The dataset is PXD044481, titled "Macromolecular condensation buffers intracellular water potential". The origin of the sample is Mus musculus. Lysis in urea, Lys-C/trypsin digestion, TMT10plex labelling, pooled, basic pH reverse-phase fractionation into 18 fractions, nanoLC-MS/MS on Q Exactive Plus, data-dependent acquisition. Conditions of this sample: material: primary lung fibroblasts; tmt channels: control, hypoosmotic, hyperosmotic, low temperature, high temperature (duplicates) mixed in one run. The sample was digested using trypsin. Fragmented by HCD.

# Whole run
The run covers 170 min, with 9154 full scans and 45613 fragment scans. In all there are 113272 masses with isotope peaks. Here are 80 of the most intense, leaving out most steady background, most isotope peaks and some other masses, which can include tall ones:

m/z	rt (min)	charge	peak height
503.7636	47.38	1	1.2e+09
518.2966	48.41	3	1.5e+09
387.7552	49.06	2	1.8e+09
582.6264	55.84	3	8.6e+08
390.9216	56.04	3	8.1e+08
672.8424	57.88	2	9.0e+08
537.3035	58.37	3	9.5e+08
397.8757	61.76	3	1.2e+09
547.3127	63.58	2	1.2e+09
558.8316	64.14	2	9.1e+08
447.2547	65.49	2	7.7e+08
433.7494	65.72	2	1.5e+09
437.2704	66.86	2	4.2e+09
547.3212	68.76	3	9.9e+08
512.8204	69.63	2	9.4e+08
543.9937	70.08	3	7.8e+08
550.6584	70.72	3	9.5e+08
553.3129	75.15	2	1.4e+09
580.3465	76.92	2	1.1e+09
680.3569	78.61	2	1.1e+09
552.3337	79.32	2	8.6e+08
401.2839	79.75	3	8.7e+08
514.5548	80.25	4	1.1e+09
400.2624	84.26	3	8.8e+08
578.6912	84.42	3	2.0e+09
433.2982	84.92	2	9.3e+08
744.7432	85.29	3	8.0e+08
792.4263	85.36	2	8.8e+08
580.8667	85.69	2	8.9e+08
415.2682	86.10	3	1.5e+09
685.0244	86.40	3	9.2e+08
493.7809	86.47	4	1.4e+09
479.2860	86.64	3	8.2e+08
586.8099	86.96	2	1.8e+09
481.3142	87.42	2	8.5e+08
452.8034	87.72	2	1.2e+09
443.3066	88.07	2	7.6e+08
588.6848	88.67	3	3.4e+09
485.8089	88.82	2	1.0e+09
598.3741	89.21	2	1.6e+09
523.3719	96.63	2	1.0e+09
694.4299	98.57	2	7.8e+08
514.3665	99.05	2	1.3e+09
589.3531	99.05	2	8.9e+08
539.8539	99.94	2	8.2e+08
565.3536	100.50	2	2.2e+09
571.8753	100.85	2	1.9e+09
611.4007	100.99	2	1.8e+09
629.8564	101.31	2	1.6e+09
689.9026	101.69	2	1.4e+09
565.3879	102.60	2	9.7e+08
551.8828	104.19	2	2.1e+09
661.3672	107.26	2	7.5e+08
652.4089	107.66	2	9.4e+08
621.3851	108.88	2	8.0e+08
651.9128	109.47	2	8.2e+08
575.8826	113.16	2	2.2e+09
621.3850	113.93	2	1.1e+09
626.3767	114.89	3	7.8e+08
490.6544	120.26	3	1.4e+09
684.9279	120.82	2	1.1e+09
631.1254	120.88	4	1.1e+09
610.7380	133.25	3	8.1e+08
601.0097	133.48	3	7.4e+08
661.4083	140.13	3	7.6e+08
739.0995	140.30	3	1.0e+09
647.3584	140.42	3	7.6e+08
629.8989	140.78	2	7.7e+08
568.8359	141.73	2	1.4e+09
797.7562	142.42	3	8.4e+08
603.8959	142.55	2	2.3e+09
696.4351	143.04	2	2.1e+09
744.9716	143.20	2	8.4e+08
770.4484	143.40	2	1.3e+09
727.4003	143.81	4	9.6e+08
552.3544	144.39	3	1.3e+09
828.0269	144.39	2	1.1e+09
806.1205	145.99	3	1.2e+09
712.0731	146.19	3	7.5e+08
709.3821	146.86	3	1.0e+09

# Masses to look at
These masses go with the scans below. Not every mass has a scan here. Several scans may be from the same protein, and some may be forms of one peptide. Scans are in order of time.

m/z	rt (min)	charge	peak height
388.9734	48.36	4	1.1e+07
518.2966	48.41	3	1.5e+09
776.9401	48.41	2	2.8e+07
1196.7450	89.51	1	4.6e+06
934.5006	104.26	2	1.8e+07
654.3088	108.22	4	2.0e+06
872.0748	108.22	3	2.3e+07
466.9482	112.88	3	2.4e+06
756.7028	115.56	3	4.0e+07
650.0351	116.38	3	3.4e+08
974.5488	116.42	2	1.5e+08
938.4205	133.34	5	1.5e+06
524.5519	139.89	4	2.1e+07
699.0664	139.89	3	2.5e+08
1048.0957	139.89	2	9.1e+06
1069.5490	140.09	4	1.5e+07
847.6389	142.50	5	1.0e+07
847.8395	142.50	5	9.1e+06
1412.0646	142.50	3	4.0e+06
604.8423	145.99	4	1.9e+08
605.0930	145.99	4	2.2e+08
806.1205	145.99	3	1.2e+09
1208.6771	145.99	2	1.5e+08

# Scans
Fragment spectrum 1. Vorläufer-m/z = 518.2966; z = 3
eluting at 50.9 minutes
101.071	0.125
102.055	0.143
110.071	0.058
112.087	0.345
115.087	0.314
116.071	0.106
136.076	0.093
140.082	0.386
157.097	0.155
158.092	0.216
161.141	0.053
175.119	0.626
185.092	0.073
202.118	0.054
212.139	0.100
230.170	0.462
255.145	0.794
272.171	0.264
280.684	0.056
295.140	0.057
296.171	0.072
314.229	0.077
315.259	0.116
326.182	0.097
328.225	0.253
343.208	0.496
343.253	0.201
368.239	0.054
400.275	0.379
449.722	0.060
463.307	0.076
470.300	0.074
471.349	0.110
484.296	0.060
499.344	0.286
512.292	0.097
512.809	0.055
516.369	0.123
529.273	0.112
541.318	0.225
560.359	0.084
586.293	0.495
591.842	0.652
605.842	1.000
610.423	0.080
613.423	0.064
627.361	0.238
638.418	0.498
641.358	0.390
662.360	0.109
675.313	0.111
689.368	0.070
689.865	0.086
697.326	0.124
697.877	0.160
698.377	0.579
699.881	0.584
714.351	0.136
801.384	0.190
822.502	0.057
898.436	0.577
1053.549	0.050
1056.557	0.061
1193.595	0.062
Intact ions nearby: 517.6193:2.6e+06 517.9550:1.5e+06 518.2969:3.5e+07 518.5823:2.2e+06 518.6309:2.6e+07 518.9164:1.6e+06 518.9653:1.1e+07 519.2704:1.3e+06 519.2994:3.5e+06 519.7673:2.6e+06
Candidates, best first: {"[TMT6plex]-LGVRPSQGGEAPR": "99%"}
Source protein: Fibronectin (Fn1, P11276)
Peak labels:
imm. Q	101.07
imm. E	102.06
imm. R-NH3	112.09
internal-GV	157.10
y1-NH3	158.09
y1	175.12
internal-PS	185.09
whole tag	230.17
y2-NH3	255.15
y2	272.17
a1	315.26
y3-NH3	326.18
b4(2+)	328.23
y3	343.21
b1	343.25
b5-NH3(2+)	368.24
b2	400.28
y9(2+)	449.72
a3	471.35
b7(2+)	484.30
b3	499.34
parent-H2O(3+)	512.29
b8(2+)	512.81
y5	529.27
b9(2+)	541.32
y6	586.29
b10(2+)	605.84
b4-NH3	638.42
b11(2+)	641.36
y7-NH3	697.33
y7	714.35
y8	801.38
b6-NH3	822.50
y9	898.44
y12-NH3	1193.60

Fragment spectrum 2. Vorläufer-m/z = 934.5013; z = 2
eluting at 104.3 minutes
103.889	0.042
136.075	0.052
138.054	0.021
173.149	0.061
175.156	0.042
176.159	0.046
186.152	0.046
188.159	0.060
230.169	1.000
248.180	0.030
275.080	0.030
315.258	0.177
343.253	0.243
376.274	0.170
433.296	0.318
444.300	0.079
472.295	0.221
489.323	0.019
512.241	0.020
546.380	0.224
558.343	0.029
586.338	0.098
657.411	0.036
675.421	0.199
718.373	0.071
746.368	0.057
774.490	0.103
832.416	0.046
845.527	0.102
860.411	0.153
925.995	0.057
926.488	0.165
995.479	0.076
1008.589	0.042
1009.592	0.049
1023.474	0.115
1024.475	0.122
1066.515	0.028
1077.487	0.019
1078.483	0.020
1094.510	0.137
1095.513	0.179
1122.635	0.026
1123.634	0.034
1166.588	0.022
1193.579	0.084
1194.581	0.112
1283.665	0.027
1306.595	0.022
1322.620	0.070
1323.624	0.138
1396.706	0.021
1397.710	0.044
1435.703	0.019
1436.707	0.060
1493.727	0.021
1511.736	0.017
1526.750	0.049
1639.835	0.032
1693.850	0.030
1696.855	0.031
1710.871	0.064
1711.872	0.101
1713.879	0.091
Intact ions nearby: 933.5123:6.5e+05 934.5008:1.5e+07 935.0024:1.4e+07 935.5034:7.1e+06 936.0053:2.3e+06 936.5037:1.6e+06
Candidates, best first: {"[TMT6plex]-LENC[Carbamidomethyl]NYAVELGK[TMT6plex]": "90%", "[TMT6plex]-IENC[Carbamidomethyl]NYAVELGK[TMT6plex]": "5%"}
These differ only by I and L, which have the same mass.
Source protein: Plastin-3 (Pls3, Q99K51) (or a close relative)
Peak labels (top candidate):
imm. Y	136.08
whole tag	230.17
internal-NC[Carbamidomethyl]	275.08
a1	315.26
b1	343.25
y1	376.27
y2	433.30
a2	444.30
b2	472.30
y3	546.38
a3	558.34
b3	586.34
y4-H2O	657.41
y4	675.42
a4	718.37
b4	746.37
y5	774.49
a5	832.42
y6	845.53
b5	860.41
parent-NH3(2+)	926.00
a6	995.48
y7	1008.59
y7 M+1	1009.59
b6	1023.47
b6 M+1	1024.48
a7	1066.52
b7-NH3	1077.49
b7-NH3 M+1	1078.48
b7	1094.51
b7 M+1	1095.51
y8	1122.64
y8 M+1	1123.63
b8	1193.58
b8 M+1	1194.58
b9	1322.62
y10	1396.71
b10	1435.70

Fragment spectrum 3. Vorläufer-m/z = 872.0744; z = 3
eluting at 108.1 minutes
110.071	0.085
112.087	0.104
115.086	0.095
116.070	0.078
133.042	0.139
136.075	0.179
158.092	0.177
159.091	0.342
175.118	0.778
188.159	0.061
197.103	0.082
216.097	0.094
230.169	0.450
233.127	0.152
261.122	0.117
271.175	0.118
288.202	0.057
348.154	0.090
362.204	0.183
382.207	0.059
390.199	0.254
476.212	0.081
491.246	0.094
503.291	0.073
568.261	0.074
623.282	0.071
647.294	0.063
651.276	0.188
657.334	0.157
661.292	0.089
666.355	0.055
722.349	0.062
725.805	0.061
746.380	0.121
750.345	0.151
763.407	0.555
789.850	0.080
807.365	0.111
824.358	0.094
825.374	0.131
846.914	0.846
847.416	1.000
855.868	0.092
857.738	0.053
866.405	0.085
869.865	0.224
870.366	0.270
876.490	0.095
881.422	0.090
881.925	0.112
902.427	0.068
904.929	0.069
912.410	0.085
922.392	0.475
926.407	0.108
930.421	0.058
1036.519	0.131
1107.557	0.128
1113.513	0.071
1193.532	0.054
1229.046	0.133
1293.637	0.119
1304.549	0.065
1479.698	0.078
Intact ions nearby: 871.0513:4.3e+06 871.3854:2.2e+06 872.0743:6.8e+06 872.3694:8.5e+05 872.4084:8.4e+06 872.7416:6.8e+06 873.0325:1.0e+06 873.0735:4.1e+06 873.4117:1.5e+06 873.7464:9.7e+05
Candidates, best first: {"[TMT6plex]-C[Carbamidomethyl]TC[Carbamidomethyl]VGN[Deamidated]GRGEWAC[Carbamidomethyl]IPYSQLR": "99%"}
Source protein: Fibronectin (Fn1, P11276)
Peak labels:
imm. R-NH3	112.09
imm. C(cam)	133.04
imm. Y	136.08
y1-NH3	158.09
imm. W	159.09
y1	175.12
internal-SQ	216.10
whole tag	230.17
internal-PY-CO	233.13
internal-PY	261.12
y2-NH3	271.18
y2	288.20
internal-PYS	348.15
a1	362.20
y6(2+)	382.21
b1	390.20
internal-PYSQ	476.21
b2	491.25
y4	503.29
b8(2+)	568.26
a3	623.28
b3	651.28
b10(2+)	661.29
y5	666.36
a4	722.35
y6-NH3	746.38
b4	750.35
y6	763.41
b12(2+)	789.85
b5	807.37
y14(2+)	846.91
y14(2+) M+1	847.42
parent-NH3(3+)	866.41
b13(2+)	869.87
b13(2+) M+1	870.37
y7	876.49
b6	922.39
b14(2+)	926.41
y8	1036.52
y9	1107.56
y10	1293.64
b10-NH3	1304.55
y12	1479.70

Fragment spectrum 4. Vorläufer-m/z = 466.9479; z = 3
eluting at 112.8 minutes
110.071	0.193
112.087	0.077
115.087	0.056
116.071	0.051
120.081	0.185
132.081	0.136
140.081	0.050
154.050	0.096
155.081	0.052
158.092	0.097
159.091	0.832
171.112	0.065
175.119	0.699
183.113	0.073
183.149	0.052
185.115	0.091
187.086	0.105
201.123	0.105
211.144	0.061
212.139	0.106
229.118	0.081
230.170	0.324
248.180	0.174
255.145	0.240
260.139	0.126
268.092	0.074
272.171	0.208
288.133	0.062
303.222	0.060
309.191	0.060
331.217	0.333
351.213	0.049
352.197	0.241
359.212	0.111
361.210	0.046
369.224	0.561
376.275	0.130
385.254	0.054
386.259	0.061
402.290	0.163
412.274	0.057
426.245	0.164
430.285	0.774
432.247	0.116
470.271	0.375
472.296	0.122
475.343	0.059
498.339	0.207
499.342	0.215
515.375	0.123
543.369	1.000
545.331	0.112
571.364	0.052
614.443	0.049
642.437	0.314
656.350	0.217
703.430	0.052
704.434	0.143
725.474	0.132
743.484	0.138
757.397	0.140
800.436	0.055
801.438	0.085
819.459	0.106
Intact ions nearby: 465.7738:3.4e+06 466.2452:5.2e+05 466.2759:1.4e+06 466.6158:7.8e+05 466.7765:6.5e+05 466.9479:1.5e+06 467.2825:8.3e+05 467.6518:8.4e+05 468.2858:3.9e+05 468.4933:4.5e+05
Candidates, best first: {"[TMT6plex]-TVLVTWTPPR": "99%"}
Source protein: Fibronectin (Fn1, P11276)
Peak labels:
imm. R-NH3	112.09
y1-NH3	158.09
imm. W	159.09
y1	175.12
internal-VT-H2O	183.11
y3(2+)	185.12
internal-VT	201.12
whole tag	230.17
y2-NH3	255.15
internal-TW-CO	260.14
y2	272.17
internal-TW	288.13
a1	303.22
b1	331.22
y3-H2O	351.21
y3-NH3	352.20
y3	369.22
a2	402.29
b2-H2O	412.27
b2	430.29
y4	470.27
a3	515.38
b3	543.37
a4	614.44
b4	642.44
y5	656.35
b5-H2O	725.47
b5	743.48
y6	757.40

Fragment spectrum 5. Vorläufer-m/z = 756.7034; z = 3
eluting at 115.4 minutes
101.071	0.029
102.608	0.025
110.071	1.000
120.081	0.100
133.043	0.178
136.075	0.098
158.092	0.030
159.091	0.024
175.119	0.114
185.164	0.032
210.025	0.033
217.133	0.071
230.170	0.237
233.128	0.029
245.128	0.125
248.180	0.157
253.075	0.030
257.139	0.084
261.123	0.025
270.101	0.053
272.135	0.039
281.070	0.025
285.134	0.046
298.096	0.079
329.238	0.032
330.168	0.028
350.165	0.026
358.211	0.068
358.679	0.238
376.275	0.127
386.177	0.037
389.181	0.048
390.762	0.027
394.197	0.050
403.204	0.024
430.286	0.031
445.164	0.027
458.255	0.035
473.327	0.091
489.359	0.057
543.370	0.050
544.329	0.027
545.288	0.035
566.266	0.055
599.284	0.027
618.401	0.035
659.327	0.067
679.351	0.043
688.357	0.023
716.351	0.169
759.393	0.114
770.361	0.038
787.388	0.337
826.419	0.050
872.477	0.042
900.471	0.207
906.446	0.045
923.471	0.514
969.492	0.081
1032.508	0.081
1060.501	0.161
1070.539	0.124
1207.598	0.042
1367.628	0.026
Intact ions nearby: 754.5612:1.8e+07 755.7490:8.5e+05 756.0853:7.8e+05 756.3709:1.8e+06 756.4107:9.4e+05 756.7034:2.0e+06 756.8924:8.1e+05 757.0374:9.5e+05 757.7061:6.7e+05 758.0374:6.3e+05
Candidates, best first: {"[TMT6plex]-GGNSNGALC[Carbamidomethyl]HFPFLYNNR isolated at M+1": "99%"}
Source protein: Fibronectin (Fn1, P11276)
Peak labels:
imm. H	110.07
imm. F	120.08
imm. C(cam)	133.04
imm. Y	136.08
y1-NH3	158.09
y1	175.12
internal-FP-CO	217.13
whole tag	230.17
internal-FP	245.13
internal-HF-CO	257.14
internal-C[Carbamidomethyl]H-CO	270.10
y2-NH3	272.14
internal-HF	285.13
internal-C[Carbamidomethyl]H	298.10
internal-PFL	358.21
y3-NH3	386.18
y3	403.20
internal-C[Carbamidomethyl]HF	445.16
b3	458.26
b4	545.29
y4	566.27
b10(2+)	599.28
b5	659.33
y5	679.35
a6	688.36
b6	716.35
a7	759.39
b7-NH3	770.36
b7	787.39
y6	826.42
a8	872.48
b8	900.47
y7-NH3	906.45
y7	923.47
a9	1032.51
b9	1060.50
y8	1070.54
y9	1207.60
y10	1367.63

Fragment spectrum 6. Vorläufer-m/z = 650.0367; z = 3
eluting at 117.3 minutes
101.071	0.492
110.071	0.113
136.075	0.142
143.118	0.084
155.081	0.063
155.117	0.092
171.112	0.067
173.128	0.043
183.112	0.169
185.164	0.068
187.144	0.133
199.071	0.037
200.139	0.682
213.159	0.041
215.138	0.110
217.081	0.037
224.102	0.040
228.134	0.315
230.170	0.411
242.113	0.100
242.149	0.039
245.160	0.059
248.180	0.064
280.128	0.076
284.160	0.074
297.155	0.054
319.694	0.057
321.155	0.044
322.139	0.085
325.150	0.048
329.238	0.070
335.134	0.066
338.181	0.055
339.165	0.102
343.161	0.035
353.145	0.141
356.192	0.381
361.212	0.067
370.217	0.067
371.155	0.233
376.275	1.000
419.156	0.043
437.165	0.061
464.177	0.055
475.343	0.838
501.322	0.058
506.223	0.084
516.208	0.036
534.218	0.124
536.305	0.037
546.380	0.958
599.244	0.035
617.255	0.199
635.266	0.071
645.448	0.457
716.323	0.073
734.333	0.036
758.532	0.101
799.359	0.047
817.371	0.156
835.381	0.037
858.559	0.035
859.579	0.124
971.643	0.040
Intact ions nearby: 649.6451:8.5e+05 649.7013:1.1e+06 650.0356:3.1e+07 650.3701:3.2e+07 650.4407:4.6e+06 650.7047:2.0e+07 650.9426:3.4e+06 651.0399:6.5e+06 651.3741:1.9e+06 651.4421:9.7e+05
Candidates, best first: {"NLQPGSEYTVTLVAVK[TMT6plex]": "99%"}
Source protein: Fibronectin (Fn1, P11276)
Peak labels:
imm. Q	101.07
imm. Y	136.08
internal-VA-CO	143.12
internal-PG	155.08
internal-VA	171.11
internal-LV-CO	185.16
internal-TL-CO	187.14
internal-SE-H2O	199.07
a2	200.14
internal-LV	213.16
internal-TL	215.14
internal-SE	217.08
internal-PGS-H2O	224.10
b2	228.13
whole tag	230.17
internal-PGS	242.11
internal-LQ	242.15
b3-H2O	338.18
b3-NH3	339.17
b3	356.19
internal-PGSE	371.16
y1	376.28
internal-GSEY	437.17
y2	475.34
internal-PGSEY	534.22
y3	546.38
internal-PGSEYT	635.27
y4	645.45
y5	758.53
y6	859.58

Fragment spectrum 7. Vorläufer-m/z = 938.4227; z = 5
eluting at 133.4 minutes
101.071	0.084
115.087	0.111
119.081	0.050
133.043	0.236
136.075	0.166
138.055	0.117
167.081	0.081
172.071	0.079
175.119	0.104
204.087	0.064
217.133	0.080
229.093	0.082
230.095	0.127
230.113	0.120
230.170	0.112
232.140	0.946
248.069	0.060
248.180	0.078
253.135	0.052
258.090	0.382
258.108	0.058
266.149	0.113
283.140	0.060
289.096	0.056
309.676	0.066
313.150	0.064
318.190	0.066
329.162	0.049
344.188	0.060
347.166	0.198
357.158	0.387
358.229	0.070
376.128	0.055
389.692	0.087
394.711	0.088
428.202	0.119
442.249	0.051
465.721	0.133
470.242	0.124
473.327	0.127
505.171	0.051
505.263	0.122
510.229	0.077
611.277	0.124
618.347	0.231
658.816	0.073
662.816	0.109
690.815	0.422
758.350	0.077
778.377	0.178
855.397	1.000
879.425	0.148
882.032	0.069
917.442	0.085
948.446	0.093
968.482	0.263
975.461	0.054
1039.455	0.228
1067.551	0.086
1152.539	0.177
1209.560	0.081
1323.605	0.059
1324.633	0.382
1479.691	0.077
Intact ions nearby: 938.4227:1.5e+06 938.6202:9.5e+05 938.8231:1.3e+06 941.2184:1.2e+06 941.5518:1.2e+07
Candidates, best first: {"[TMT6plex]-QM[Oxidation]LC[Carbamidomethyl]TC[Carbamidomethyl]LGNGVSC[Carbamidomethyl]QETAVTQTYGGNSNGEPC[Carbamidomethyl]VLPFTYN[Deamidated]GR isolated at M+1": "90%"}
Source protein: Fibronectin (Fn1, P11276)
Peak labels:
imm. Q	101.07
imm. C(cam)	133.04
imm. Y	136.08
internal-GN	172.07
y1	175.12
internal-GNG	229.09
internal-PC[Carbamidomethyl]-CO	230.10
internal-TQ	230.11
whole tag	230.17
y2	232.14
internal-SC[Carbamidomethyl]	248.07
internal-PC[Carbamidomethyl]	258.09
internal-QE	258.11
internal-C[Carbamidomethyl]Q	289.10
y3	347.17
internal-PC[Carbamidomethyl]V	357.16
b1	358.23
internal-SC[Carbamidomethyl]Q	376.13
y7(2+)	428.20
internal-PC[Carbamidomethyl]VL	470.24
internal-SC[Carbamidomethyl]QE	505.17
b2	505.26
y4	510.23
y5	611.28
b3	618.35
y11(2+)	662.82
y6	758.35
b4	778.38
y7	855.40
b5	879.43
y8	968.48
b6-CH4SO	975.46
b6	1039.46
y9	1067.55
b7	1152.54
b8	1209.56
b9	1323.61
y11	1324.63
b11	1479.69

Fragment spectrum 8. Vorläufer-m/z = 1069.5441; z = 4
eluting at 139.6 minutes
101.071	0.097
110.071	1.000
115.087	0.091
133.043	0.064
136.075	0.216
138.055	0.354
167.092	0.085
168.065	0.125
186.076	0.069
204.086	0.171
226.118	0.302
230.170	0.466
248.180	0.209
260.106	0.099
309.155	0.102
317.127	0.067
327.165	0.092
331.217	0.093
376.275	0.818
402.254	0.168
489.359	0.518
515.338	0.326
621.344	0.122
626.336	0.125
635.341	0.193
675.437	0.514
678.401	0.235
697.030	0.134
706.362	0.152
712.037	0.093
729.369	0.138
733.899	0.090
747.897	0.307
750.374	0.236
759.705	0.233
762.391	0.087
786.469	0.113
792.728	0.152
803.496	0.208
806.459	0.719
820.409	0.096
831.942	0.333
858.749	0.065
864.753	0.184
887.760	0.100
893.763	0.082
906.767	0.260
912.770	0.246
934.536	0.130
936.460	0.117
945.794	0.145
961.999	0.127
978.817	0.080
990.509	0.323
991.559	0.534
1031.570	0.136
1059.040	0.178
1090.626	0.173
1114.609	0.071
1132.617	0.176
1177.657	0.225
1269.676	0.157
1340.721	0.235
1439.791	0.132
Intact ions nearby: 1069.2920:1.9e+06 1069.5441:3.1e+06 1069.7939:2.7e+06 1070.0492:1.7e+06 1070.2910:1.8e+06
Candidates, best first: {"[TMT6plex]-TAIYQPQTHPQPAPYGHC[Carbamidomethyl]VTDSGVVYSVGMQWLK[TMT6plex] isolated at M+1": "99%"}
Source protein: Fibronectin (Fn1, P11276)
Peak labels:
imm. Q	101.07
imm. H	110.07
imm. C(cam)	133.04
imm. Y	136.08
internal-QP	226.12
whole tag	230.17
internal-C[Carbamidomethyl]V	260.11
internal-PQT-H2O	309.16
internal-GMQ	317.13
internal-PQT	327.17
b1	331.22
y1	376.28
b2	402.25
y2	489.36
b3	515.34
b9-H2O(2+)	626.34
b9(2+)	635.34
y3	675.44
b4	678.40
b17(3+)	706.36
b11(2+)	747.90
b18(3+)	759.71
y4-NH3	786.47
b19(3+)	792.73
y4	803.50
b5	806.46
b13(2+)	831.94
b21(3+)	864.75
b22(3+)	893.76
b23(3+)	912.77
y5	934.54
b24(3+)	945.79
b15(2+)	962.00
b25(3+)	978.82
b16(2+)	990.51
y6	991.56
b7	1031.57
b17(2+)	1059.04
y7	1090.63
b8-H2O	1114.61
b8	1132.62
y8	1177.66
b9	1269.68
y9	1340.72
y10	1439.79

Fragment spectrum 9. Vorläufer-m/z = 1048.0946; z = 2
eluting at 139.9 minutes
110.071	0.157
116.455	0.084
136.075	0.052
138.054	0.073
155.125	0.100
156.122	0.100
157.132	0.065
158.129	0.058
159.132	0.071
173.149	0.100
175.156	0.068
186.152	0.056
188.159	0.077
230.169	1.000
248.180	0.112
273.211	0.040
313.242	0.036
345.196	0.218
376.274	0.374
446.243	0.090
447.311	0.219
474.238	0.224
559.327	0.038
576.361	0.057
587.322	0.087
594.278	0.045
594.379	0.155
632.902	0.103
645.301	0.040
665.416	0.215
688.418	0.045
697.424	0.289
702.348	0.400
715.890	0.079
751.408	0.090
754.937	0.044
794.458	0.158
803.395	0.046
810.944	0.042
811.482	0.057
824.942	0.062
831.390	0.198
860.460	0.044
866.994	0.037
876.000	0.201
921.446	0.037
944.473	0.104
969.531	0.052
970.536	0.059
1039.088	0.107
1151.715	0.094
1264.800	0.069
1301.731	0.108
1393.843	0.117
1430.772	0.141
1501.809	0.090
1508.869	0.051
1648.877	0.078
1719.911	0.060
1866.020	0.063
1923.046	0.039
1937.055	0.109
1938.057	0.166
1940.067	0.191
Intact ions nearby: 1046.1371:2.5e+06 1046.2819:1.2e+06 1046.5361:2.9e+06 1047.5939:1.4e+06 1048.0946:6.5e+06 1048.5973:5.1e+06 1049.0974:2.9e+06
Candidates, best first: {"[TMT6plex]-DELDELK[TMT6plex]EAFAK[TMT6plex]": "99%"}
Source protein: Plastin-3 (Pls3, Q99K51)
Peak labels:
whole tag	230.17
b1	345.20
y1	376.27
a2	446.24
y2	447.31
b2	474.24
a3	559.33
y6(2+)	576.36
b3	587.32
y3	594.38
y7(2+)	632.90
y4	665.42
y8-H2O(2+)	688.42
y8(2+)	697.42
b4	702.35
b8(2+)	715.89
b9(2+)	751.41
y9(2+)	754.94
y5	794.46
a5	803.40
y10(2+)	811.48
b10(2+)	824.94
b5	831.39
b11(2+)	860.46
y11-H2O(2+)	866.99
y11(2+)	876.00
b6	944.47
parent-H2O(2+)	1039.09
y6	1151.72
y7	1264.80
b7	1301.73
y8	1393.84
b8	1430.77
b9	1501.81
y9	1508.87
b10	1648.88
b11	1719.91

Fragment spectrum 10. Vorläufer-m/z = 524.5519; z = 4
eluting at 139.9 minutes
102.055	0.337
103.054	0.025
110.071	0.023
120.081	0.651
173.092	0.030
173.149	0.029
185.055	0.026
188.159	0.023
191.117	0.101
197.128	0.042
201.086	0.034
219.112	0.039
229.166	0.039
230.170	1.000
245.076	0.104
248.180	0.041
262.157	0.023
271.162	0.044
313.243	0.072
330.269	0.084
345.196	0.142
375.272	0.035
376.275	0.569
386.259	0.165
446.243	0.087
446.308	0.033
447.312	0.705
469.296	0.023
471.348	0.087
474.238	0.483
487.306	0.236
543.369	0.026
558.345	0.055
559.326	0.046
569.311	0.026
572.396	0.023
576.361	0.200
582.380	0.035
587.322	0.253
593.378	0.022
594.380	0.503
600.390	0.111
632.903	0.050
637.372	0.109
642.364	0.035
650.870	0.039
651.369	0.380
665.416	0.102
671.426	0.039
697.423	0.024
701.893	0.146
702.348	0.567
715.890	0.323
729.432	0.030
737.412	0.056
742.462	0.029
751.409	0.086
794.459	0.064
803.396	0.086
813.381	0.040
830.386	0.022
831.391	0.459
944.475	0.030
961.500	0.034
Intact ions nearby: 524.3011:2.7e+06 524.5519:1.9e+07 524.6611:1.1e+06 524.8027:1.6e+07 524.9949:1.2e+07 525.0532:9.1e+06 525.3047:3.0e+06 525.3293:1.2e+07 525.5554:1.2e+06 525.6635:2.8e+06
The same neutral mass as scan 9, at another charge and at about the same time. Shared peaks include scan 9's y1, y2, y3, y4, y5, y6(2+), y7(2+) and y8(2+).
Candidates, best first: {"[TMT6plex]-DELDELK[TMT6plex]EAFAK[TMT6plex]": "99%"}
Source protein: Plastin-3 (Pls3, Q99K51)
Peak labels:
imm. E	102.06
imm. F	120.08
internal-EA-CO	173.09
internal-AF-CO	191.12
internal-EA	201.09
internal-AF	219.11
whole tag	230.17
internal-DE	245.08
b1	345.20
y1	376.28
a2	446.24
y2	447.31
internal-K[TMT6plex]E-H2O	469.30
internal-LK[TMT6plex]	471.35
b2	474.24
internal-K[TMT6plex]E	487.31
internal-K[TMT6plex]EA	558.35
a3	559.33
b3-H2O	569.31
y6(2+)	576.36
internal-ELK[TMT6plex]-H2O	582.38
b3	587.32
y3	594.38
internal-ELK[TMT6plex]	600.39
y7(2+)	632.90
b7-H2O(2+)	642.36
b7(2+)	651.37
y4	665.42
internal-LK[TMT6plex]EA	671.43
y8(2+)	697.42
b4	702.35
b8(2+)	715.89
internal-ELK[TMT6plex]E	729.43
b9(2+)	751.41
y5	794.46
a5	803.40
b5-H2O	813.38
b5	831.39
b6	944.48

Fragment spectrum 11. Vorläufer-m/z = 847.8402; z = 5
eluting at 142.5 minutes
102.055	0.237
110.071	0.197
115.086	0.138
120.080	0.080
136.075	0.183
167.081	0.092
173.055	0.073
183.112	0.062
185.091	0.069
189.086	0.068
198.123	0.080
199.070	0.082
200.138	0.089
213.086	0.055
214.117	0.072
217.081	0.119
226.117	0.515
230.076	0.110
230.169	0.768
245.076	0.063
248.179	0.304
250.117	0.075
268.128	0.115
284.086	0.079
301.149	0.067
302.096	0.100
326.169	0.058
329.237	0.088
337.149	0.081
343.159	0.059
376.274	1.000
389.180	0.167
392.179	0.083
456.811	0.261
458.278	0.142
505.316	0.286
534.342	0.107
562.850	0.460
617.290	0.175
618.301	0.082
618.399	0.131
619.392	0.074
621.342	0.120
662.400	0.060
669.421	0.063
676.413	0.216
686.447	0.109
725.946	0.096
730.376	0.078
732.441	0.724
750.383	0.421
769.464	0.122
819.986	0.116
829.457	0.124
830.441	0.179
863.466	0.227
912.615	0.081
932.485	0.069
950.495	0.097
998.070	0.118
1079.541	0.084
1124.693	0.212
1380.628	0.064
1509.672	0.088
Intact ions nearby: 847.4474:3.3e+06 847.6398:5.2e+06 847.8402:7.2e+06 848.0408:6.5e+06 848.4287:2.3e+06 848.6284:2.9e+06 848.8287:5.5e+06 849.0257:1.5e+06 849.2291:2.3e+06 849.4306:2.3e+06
Candidates, best first: {"[TMT6plex]-VEYELSEEGDEPQYLDLPSTATSVNIPDLLPGRK[TMT6plex] isolated at M+2": "90%", "[TMT6plex]-VEYELSEEGDEPQ[Deamidated]YLDLPSTATSVNIPDLLPGRK[TMT6plex] isolated at M+1": "10%"}
The 1 Da shift has two readings: isotope or deamidation.
Source protein: Fibronectin (Fn1, P11276)
Peak labels (top candidate):
imm. E	102.06
imm. Y	136.08
internal-PS-H2O	167.08
internal-GD	173.06
internal-PS	185.09
internal-ST	189.09
internal-PQ-CO	198.12
internal-SE-H2O	199.07
internal-PD	213.09
internal-VN	214.12
internal-SE	217.08
internal-PQ	226.12
whole tag	230.17
internal-DE	245.08
internal-EGD-H2O	284.09
internal-SVN	301.15
internal-EGD	302.10
internal-DLP	326.17
b1	329.24
y1	376.27
internal-PQY	389.18
internal-YLD	392.18
y6(2+)	456.81
b2	458.28
y7-H2O(2+)	505.32
y8(2+)	562.85
internal-PQYLD	617.29
y9(2+)	619.39
b3	621.34
y4-NH3	669.42
y10(2+)	676.41
y4	686.45
y11(2+)	725.95
internal-PQYLDL	730.38
b4	750.38
y12(2+)	769.46
y13(2+)	819.99
b5	863.47
y6	912.62
b6-H2O	932.49
b6	950.50
y17(2+)	998.07
b7	1079.54
y8	1124.69
b10	1380.63
b11	1509.67

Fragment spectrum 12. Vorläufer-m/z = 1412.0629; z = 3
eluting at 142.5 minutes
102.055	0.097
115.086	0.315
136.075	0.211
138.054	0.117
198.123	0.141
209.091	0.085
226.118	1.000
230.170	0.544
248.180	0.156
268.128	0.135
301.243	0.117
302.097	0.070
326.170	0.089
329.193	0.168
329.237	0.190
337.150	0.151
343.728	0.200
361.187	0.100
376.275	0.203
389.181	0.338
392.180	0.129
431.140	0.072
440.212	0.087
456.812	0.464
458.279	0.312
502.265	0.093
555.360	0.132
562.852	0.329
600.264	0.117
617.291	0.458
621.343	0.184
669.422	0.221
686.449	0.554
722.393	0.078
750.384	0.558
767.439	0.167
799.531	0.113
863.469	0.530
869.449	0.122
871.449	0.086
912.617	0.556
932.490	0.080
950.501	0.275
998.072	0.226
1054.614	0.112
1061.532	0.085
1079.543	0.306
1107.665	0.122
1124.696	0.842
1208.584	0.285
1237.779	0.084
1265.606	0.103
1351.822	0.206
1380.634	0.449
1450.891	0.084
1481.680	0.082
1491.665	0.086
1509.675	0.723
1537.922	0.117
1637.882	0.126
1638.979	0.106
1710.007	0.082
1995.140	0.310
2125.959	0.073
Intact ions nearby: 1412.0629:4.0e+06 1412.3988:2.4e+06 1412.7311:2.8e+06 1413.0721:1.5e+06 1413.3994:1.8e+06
Candidates, best first: {"[TMT6plex]-VEYELSEEGDEPQYLDLPSTATSVNIPDLLPGRK[TMT6plex] isolated at M+1": "99%"}
Source protein: Fibronectin (Fn1, P11276)
Peak labels:
imm. E	102.06
imm. Y	136.08
internal-PQ-CO	198.12
internal-PQ	226.12
whole tag	230.17
a1	301.24
internal-EGD	302.10
internal-DLP	326.17
b1	329.24
y4(2+)	343.73
y1	376.28
internal-PQY	389.18
internal-YLD	392.18
internal-EEGD	431.14
internal-NIPD	440.21
y6(2+)	456.81
b2	458.28
internal-PQYL	502.27
y8(2+)	562.85
internal-PQYLD	617.29
b3	621.34
y4-NH3	669.42
y4	686.45
a4	722.39
b4	750.38
y5	799.53
b5	863.47
y6	912.62
b6-H2O	932.49
b6	950.50
y17(2+)	998.07
y18(2+)	1054.61
b7-H2O	1061.53
b7	1079.54
y8-NH3	1107.67
y8	1124.70
b8	1208.58
y9	1237.78
b9	1265.61
y10	1351.82
b10	1380.63
y11	1450.89
a11	1481.68
b11-H2O	1491.67
b11	1509.68
y12	1537.92
y13	1638.98
y14	1710.01
y17	1995.14
b16	2125.96

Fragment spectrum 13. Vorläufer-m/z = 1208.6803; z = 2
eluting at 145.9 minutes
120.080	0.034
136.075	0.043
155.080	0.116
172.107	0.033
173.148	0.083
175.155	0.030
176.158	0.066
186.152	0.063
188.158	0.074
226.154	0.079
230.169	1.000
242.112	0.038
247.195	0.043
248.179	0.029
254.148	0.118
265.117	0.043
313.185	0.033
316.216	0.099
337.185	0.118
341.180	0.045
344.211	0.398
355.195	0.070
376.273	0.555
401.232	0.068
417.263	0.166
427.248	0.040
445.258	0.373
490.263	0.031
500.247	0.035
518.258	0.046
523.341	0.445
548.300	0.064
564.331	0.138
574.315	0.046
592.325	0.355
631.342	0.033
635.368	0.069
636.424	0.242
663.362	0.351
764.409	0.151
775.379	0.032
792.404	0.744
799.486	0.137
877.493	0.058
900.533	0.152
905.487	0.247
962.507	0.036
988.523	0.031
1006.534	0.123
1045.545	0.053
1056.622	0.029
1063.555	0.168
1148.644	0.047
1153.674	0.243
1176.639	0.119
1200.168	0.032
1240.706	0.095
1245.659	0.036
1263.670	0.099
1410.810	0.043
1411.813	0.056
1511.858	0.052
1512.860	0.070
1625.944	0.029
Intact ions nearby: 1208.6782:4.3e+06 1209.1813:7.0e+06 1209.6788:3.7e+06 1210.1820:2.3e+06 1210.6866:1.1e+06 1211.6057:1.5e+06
Candidates, best first: {"[TMT6plex]-NTFAEITGLSPGVTYLFK[TMT6plex]": "99%"}
Source protein: Fibronectin (Fn1, P11276)
Peak labels:
imm. F	120.08
imm. Y	136.08
internal-PG	155.08
whole tag	230.17
internal-SPG	242.11
internal-PGV	254.15
internal-TY	265.12
a1	316.22
internal-SPGV	341.18
b1	344.21
internal-GLSP	355.20
y1	376.27
a2	417.26
b2-H2O	427.25
b2	445.26
internal-PGVTY	518.26
y2	523.34
a3	564.33
b3-H2O	574.32
b3	592.33
internal-PGVTYL	631.34
a4	635.37
y3	636.42
b4	663.36
a5	764.41
b5-NH3	775.38
b5	792.40
y4	799.49
y14(2+)	877.49
y5	900.53
b6	905.49
b7-H2O	988.52
b7	1006.53
b8-H2O	1045.55
y7	1056.62
b8	1063.56
a9	1148.64
y8	1153.67
b9	1176.64
parent-NH3(2+)	1200.17
y9	1240.71
b10-H2O	1245.66
b10	1263.67
y11	1410.81
y11 M+1	1411.81
y12	1511.86
y12 M+1	1512.86

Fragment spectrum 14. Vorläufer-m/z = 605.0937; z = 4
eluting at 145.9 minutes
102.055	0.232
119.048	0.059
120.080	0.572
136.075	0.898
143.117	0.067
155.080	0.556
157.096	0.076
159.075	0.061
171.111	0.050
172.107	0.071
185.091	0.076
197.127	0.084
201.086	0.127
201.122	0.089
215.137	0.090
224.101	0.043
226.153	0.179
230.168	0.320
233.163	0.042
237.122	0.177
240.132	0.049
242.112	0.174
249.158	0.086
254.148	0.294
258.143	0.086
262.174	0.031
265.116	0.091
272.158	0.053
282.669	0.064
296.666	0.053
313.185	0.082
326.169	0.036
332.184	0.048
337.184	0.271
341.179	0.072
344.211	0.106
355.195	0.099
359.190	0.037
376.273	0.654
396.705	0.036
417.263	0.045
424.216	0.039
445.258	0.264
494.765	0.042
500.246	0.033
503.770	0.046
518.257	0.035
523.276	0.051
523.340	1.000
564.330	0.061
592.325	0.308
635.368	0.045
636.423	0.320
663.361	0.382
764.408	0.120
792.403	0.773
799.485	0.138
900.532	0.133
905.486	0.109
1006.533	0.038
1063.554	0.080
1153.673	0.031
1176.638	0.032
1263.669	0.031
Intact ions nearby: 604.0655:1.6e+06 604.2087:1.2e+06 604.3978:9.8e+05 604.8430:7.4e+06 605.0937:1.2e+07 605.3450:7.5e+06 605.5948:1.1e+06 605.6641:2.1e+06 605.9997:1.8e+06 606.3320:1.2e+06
Candidates, best first: {"[TMT6plex]-NTFAEITGLSPGVTYLFK[TMT6plex] isolated at M+1": "99%"}
Source protein: Fibronectin (Fn1, P11276)
Peak labels:
imm. E	102.06
imm. F	120.08
imm. Y	136.08
internal-GL-CO	143.12
internal-PG	155.08
internal-GV	157.10
internal-TG	159.08
internal-GL	171.11
internal-SP	185.09
internal-IT-H2O	197.13
internal-AE	201.09
internal-LS	201.12
internal-IT	215.14
internal-SPG-H2O	224.10
whole tag	230.17
internal-TY-CO	237.12
internal-GLS-H2O	240.13
internal-SPG	242.11
internal-PGV	254.15
internal-GLS	258.14
y2(2+)	262.17
internal-TY	265.12
internal-ITG	272.16
internal-SPGV	341.18
b1	344.21
internal-GLSP	355.20
internal-TGLS	359.19
y1	376.27
a2	417.26
b2	445.26
internal-PGVTY	518.26
y2	523.34
a3	564.33
b3	592.33
a4	635.37
y3	636.42
b4	663.36
a5	764.41
b5	792.40
y4	799.49
y5	900.53
b6	905.49
b7	1006.53
b8	1063.55
y8	1153.67
b9	1176.64
b10	1263.67

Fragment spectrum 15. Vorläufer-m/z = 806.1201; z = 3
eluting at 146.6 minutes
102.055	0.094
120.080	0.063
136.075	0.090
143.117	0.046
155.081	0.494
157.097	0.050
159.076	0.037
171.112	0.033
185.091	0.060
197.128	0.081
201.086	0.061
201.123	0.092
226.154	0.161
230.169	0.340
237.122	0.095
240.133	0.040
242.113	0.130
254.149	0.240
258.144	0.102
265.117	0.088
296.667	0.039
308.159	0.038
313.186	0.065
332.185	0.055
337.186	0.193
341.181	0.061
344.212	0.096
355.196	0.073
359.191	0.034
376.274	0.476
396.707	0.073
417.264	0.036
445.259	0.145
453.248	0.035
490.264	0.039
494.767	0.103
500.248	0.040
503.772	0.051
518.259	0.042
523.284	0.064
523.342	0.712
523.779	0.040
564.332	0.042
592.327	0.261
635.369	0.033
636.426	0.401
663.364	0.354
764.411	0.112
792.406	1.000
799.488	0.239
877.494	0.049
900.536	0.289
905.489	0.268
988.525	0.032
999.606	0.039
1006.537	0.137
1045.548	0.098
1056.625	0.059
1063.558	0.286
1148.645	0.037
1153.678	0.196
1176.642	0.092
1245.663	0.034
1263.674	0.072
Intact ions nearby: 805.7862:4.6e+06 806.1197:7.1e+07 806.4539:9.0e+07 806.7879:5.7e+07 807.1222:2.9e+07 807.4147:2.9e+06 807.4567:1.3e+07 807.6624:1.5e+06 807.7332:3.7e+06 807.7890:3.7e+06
Same neutral mass as scan 13, in a different charge state. Recurring here: that scan's y1, y2, y3, y4, y5, y7, y8 and y14(2+).
Candidates, best first: {"[TMT6plex]-NTFAEITGLSPGVTYLFK[TMT6plex]": "99%"}
Source protein: Fibronectin (Fn1, P11276)
Peak labels:
imm. E	102.06
imm. F	120.08
imm. Y	136.08
internal-GL-CO	143.12
internal-PG	155.08
internal-GV	157.10
internal-TG	159.08
internal-GL	171.11
internal-SP	185.09
internal-AE	201.09
internal-LS	201.12
whole tag	230.17
internal-TY-CO	237.12
internal-GLS-H2O	240.13
internal-SPG	242.11
internal-PGV	254.15
internal-GLS	258.14
internal-TY	265.12
internal-SPGV	341.18
b1	344.21
internal-GLSP	355.20
internal-TGLS	359.19
y1	376.27
a2	417.26
b2	445.26
internal-PGVTY	518.26
y2	523.34
a3	564.33
b3	592.33
a4	635.37
y3	636.43
b4	663.36
a5	764.41
b5	792.41
y4	799.49
y14(2+)	877.49
y5	900.54
b6	905.49
b7-H2O	988.53
y6	999.61
b7	1006.54
b8-H2O	1045.55
y7	1056.63
b8	1063.56
a9	1148.65
y8	1153.68
b9	1176.64
b10-H2O	1245.66
b10	1263.67

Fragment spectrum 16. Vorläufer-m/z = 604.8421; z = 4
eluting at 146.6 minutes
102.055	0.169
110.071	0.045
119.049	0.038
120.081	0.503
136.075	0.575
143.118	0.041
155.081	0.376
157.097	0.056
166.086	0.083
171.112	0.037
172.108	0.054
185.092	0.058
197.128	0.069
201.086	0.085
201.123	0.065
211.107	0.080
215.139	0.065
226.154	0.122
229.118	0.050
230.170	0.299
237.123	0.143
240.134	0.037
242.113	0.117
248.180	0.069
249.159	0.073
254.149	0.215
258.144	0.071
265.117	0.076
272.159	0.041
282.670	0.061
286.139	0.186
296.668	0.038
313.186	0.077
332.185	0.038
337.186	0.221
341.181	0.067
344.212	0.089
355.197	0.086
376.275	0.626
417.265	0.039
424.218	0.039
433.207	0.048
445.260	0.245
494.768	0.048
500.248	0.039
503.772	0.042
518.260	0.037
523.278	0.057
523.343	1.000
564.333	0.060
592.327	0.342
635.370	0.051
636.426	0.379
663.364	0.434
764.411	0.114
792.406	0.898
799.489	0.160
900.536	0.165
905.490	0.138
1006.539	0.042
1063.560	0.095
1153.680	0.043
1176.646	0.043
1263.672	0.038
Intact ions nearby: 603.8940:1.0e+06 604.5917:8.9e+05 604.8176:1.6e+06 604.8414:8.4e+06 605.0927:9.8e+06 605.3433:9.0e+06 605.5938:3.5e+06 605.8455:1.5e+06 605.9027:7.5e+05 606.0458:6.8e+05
Same neutral mass as scan 15, at another charge and at about the same time. The peaks in common include that scan's b9, b10, y1, y2, y3, y4, y5 and y8.
Candidates, best first: {"[TMT6plex]-NTFAEITGLSPGVTYLFK[TMT6plex]": "99%"}
Source protein: Fibronectin (Fn1, P11276)
Peak labels:
imm. E	102.06
imm. F	120.08
imm. Y	136.08
internal-GL-CO	143.12
internal-PG	155.08
internal-GV	157.10
internal-GL	171.11
internal-SP	185.09
internal-IT-H2O	197.13
internal-AE	201.09
internal-LS	201.12
internal-IT	215.14
whole tag	230.17
internal-TY-CO	237.12
internal-GLS-H2O	240.13
internal-SPG	242.11
internal-PGV	254.15
internal-GLS	258.14
internal-TY	265.12
internal-ITG	272.16
internal-SPGV	341.18
b1	344.21
internal-GLSP	355.20
y1	376.28
a2	417.27
b2	445.26
internal-PGVTY	518.26
y2	523.34
a3	564.33
b3	592.33
a4	635.37
y3	636.43
b4	663.36
a5	764.41
b5	792.41
y4	799.49
y5	900.54
b6	905.49
b7	1006.54
b8	1063.56
y8	1153.68
b9	1176.65
b10	1263.67

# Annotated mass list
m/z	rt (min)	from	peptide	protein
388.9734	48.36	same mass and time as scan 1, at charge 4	[TMT6plex]-LGVRPSQGGEAPR	Fn1
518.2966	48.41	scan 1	[TMT6plex]-LGVRPSQGGEAPR	Fn1
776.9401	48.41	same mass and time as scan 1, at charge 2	[TMT6plex]-LGVRPSQGGEAPR	Fn1
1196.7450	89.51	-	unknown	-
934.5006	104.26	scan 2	[TMT6plex]-LENC[Carbamidomethyl]NYAVELGK[TMT6plex]	Pls3 (or a close relative)
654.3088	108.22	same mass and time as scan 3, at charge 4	[TMT6plex]-C[Carbamidomethyl]TC[Carbamidomethyl]VGN[Deamidated]GRGEWAC[Carbamidomethyl]IPYSQLR	Fn1
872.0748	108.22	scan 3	[TMT6plex]-C[Carbamidomethyl]TC[Carbamidomethyl]VGN[Deamidated]GRGEWAC[Carbamidomethyl]IPYSQLR	Fn1
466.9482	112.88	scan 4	[TMT6plex]-TVLVTWTPPR	Fn1
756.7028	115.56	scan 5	[TMT6plex]-GGNSNGALC[Carbamidomethyl]HFPFLYNNR isolated at M+1	Fn1
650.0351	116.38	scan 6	NLQPGSEYTVTLVAVK[TMT6plex]	Fn1
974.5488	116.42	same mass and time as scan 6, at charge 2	NLQPGSEYTVTLVAVK[TMT6plex]	Fn1
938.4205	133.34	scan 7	[TMT6plex]-QM[Oxidation]LC[Carbamidomethyl]TC[Carbamidomethyl]LGNGVSC[Carbamidomethyl]QETAVTQTYGGNSNGEPC[Carbamidomethyl]VLPFTYN[Deamidated]GR isolated at M+1	Fn1
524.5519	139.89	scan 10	[TMT6plex]-DELDELK[TMT6plex]EAFAK[TMT6plex]	Pls3
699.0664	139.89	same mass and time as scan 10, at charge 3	[TMT6plex]-DELDELK[TMT6plex]EAFAK[TMT6plex]	Pls3
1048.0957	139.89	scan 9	[TMT6plex]-DELDELK[TMT6plex]EAFAK[TMT6plex]	Pls3
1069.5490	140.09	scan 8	[TMT6plex]-TAIYQPQTHPQPAPYGHC[Carbamidomethyl]VTDSGVVYSVGMQWLK[TMT6plex] isolated at M+1	Fn1
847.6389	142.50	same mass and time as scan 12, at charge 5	[TMT6plex]-VEYELSEEGDEPQYLDLPSTATSVNIPDLLPGRK[TMT6plex] isolated at M+1	Fn1
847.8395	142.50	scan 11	[TMT6plex]-VEYELSEEGDEPQYLDLPSTATSVNIPDLLPGRK[TMT6plex] isolated at M+2	Fn1
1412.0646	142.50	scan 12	[TMT6plex]-VEYELSEEGDEPQYLDLPSTATSVNIPDLLPGRK[TMT6plex] isolated at M+1	Fn1
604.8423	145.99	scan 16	[TMT6plex]-NTFAEITGLSPGVTYLFK[TMT6plex]	Fn1
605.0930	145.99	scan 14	[TMT6plex]-NTFAEITGLSPGVTYLFK[TMT6plex] isolated at M+1	Fn1
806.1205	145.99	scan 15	[TMT6plex]-NTFAEITGLSPGVTYLFK[TMT6plex]	Fn1
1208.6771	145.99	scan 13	[TMT6plex]-NTFAEITGLSPGVTYLFK[TMT6plex]	Fn1

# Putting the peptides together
- Scans 1, 3, 4, 5, 6, 7, 8, 11, 12, 13, 14, 15 and 16: 9 peptides of Fibronectin (Fn1, P11276). These scans cover residues 291-324, 330-369, 412-429, 496-515, 751-784, 958-975, 1011-1020, 1054-1069 and 1116-1128 of its 2477 residues.
- Scans 2, 9 and 10: 2 peptides of Plastin-3 (Pls3, Q99K51). These scans cover residues 12-23 and 460-471 of its 630 residues. 1 of the peptides could also come from a close relative.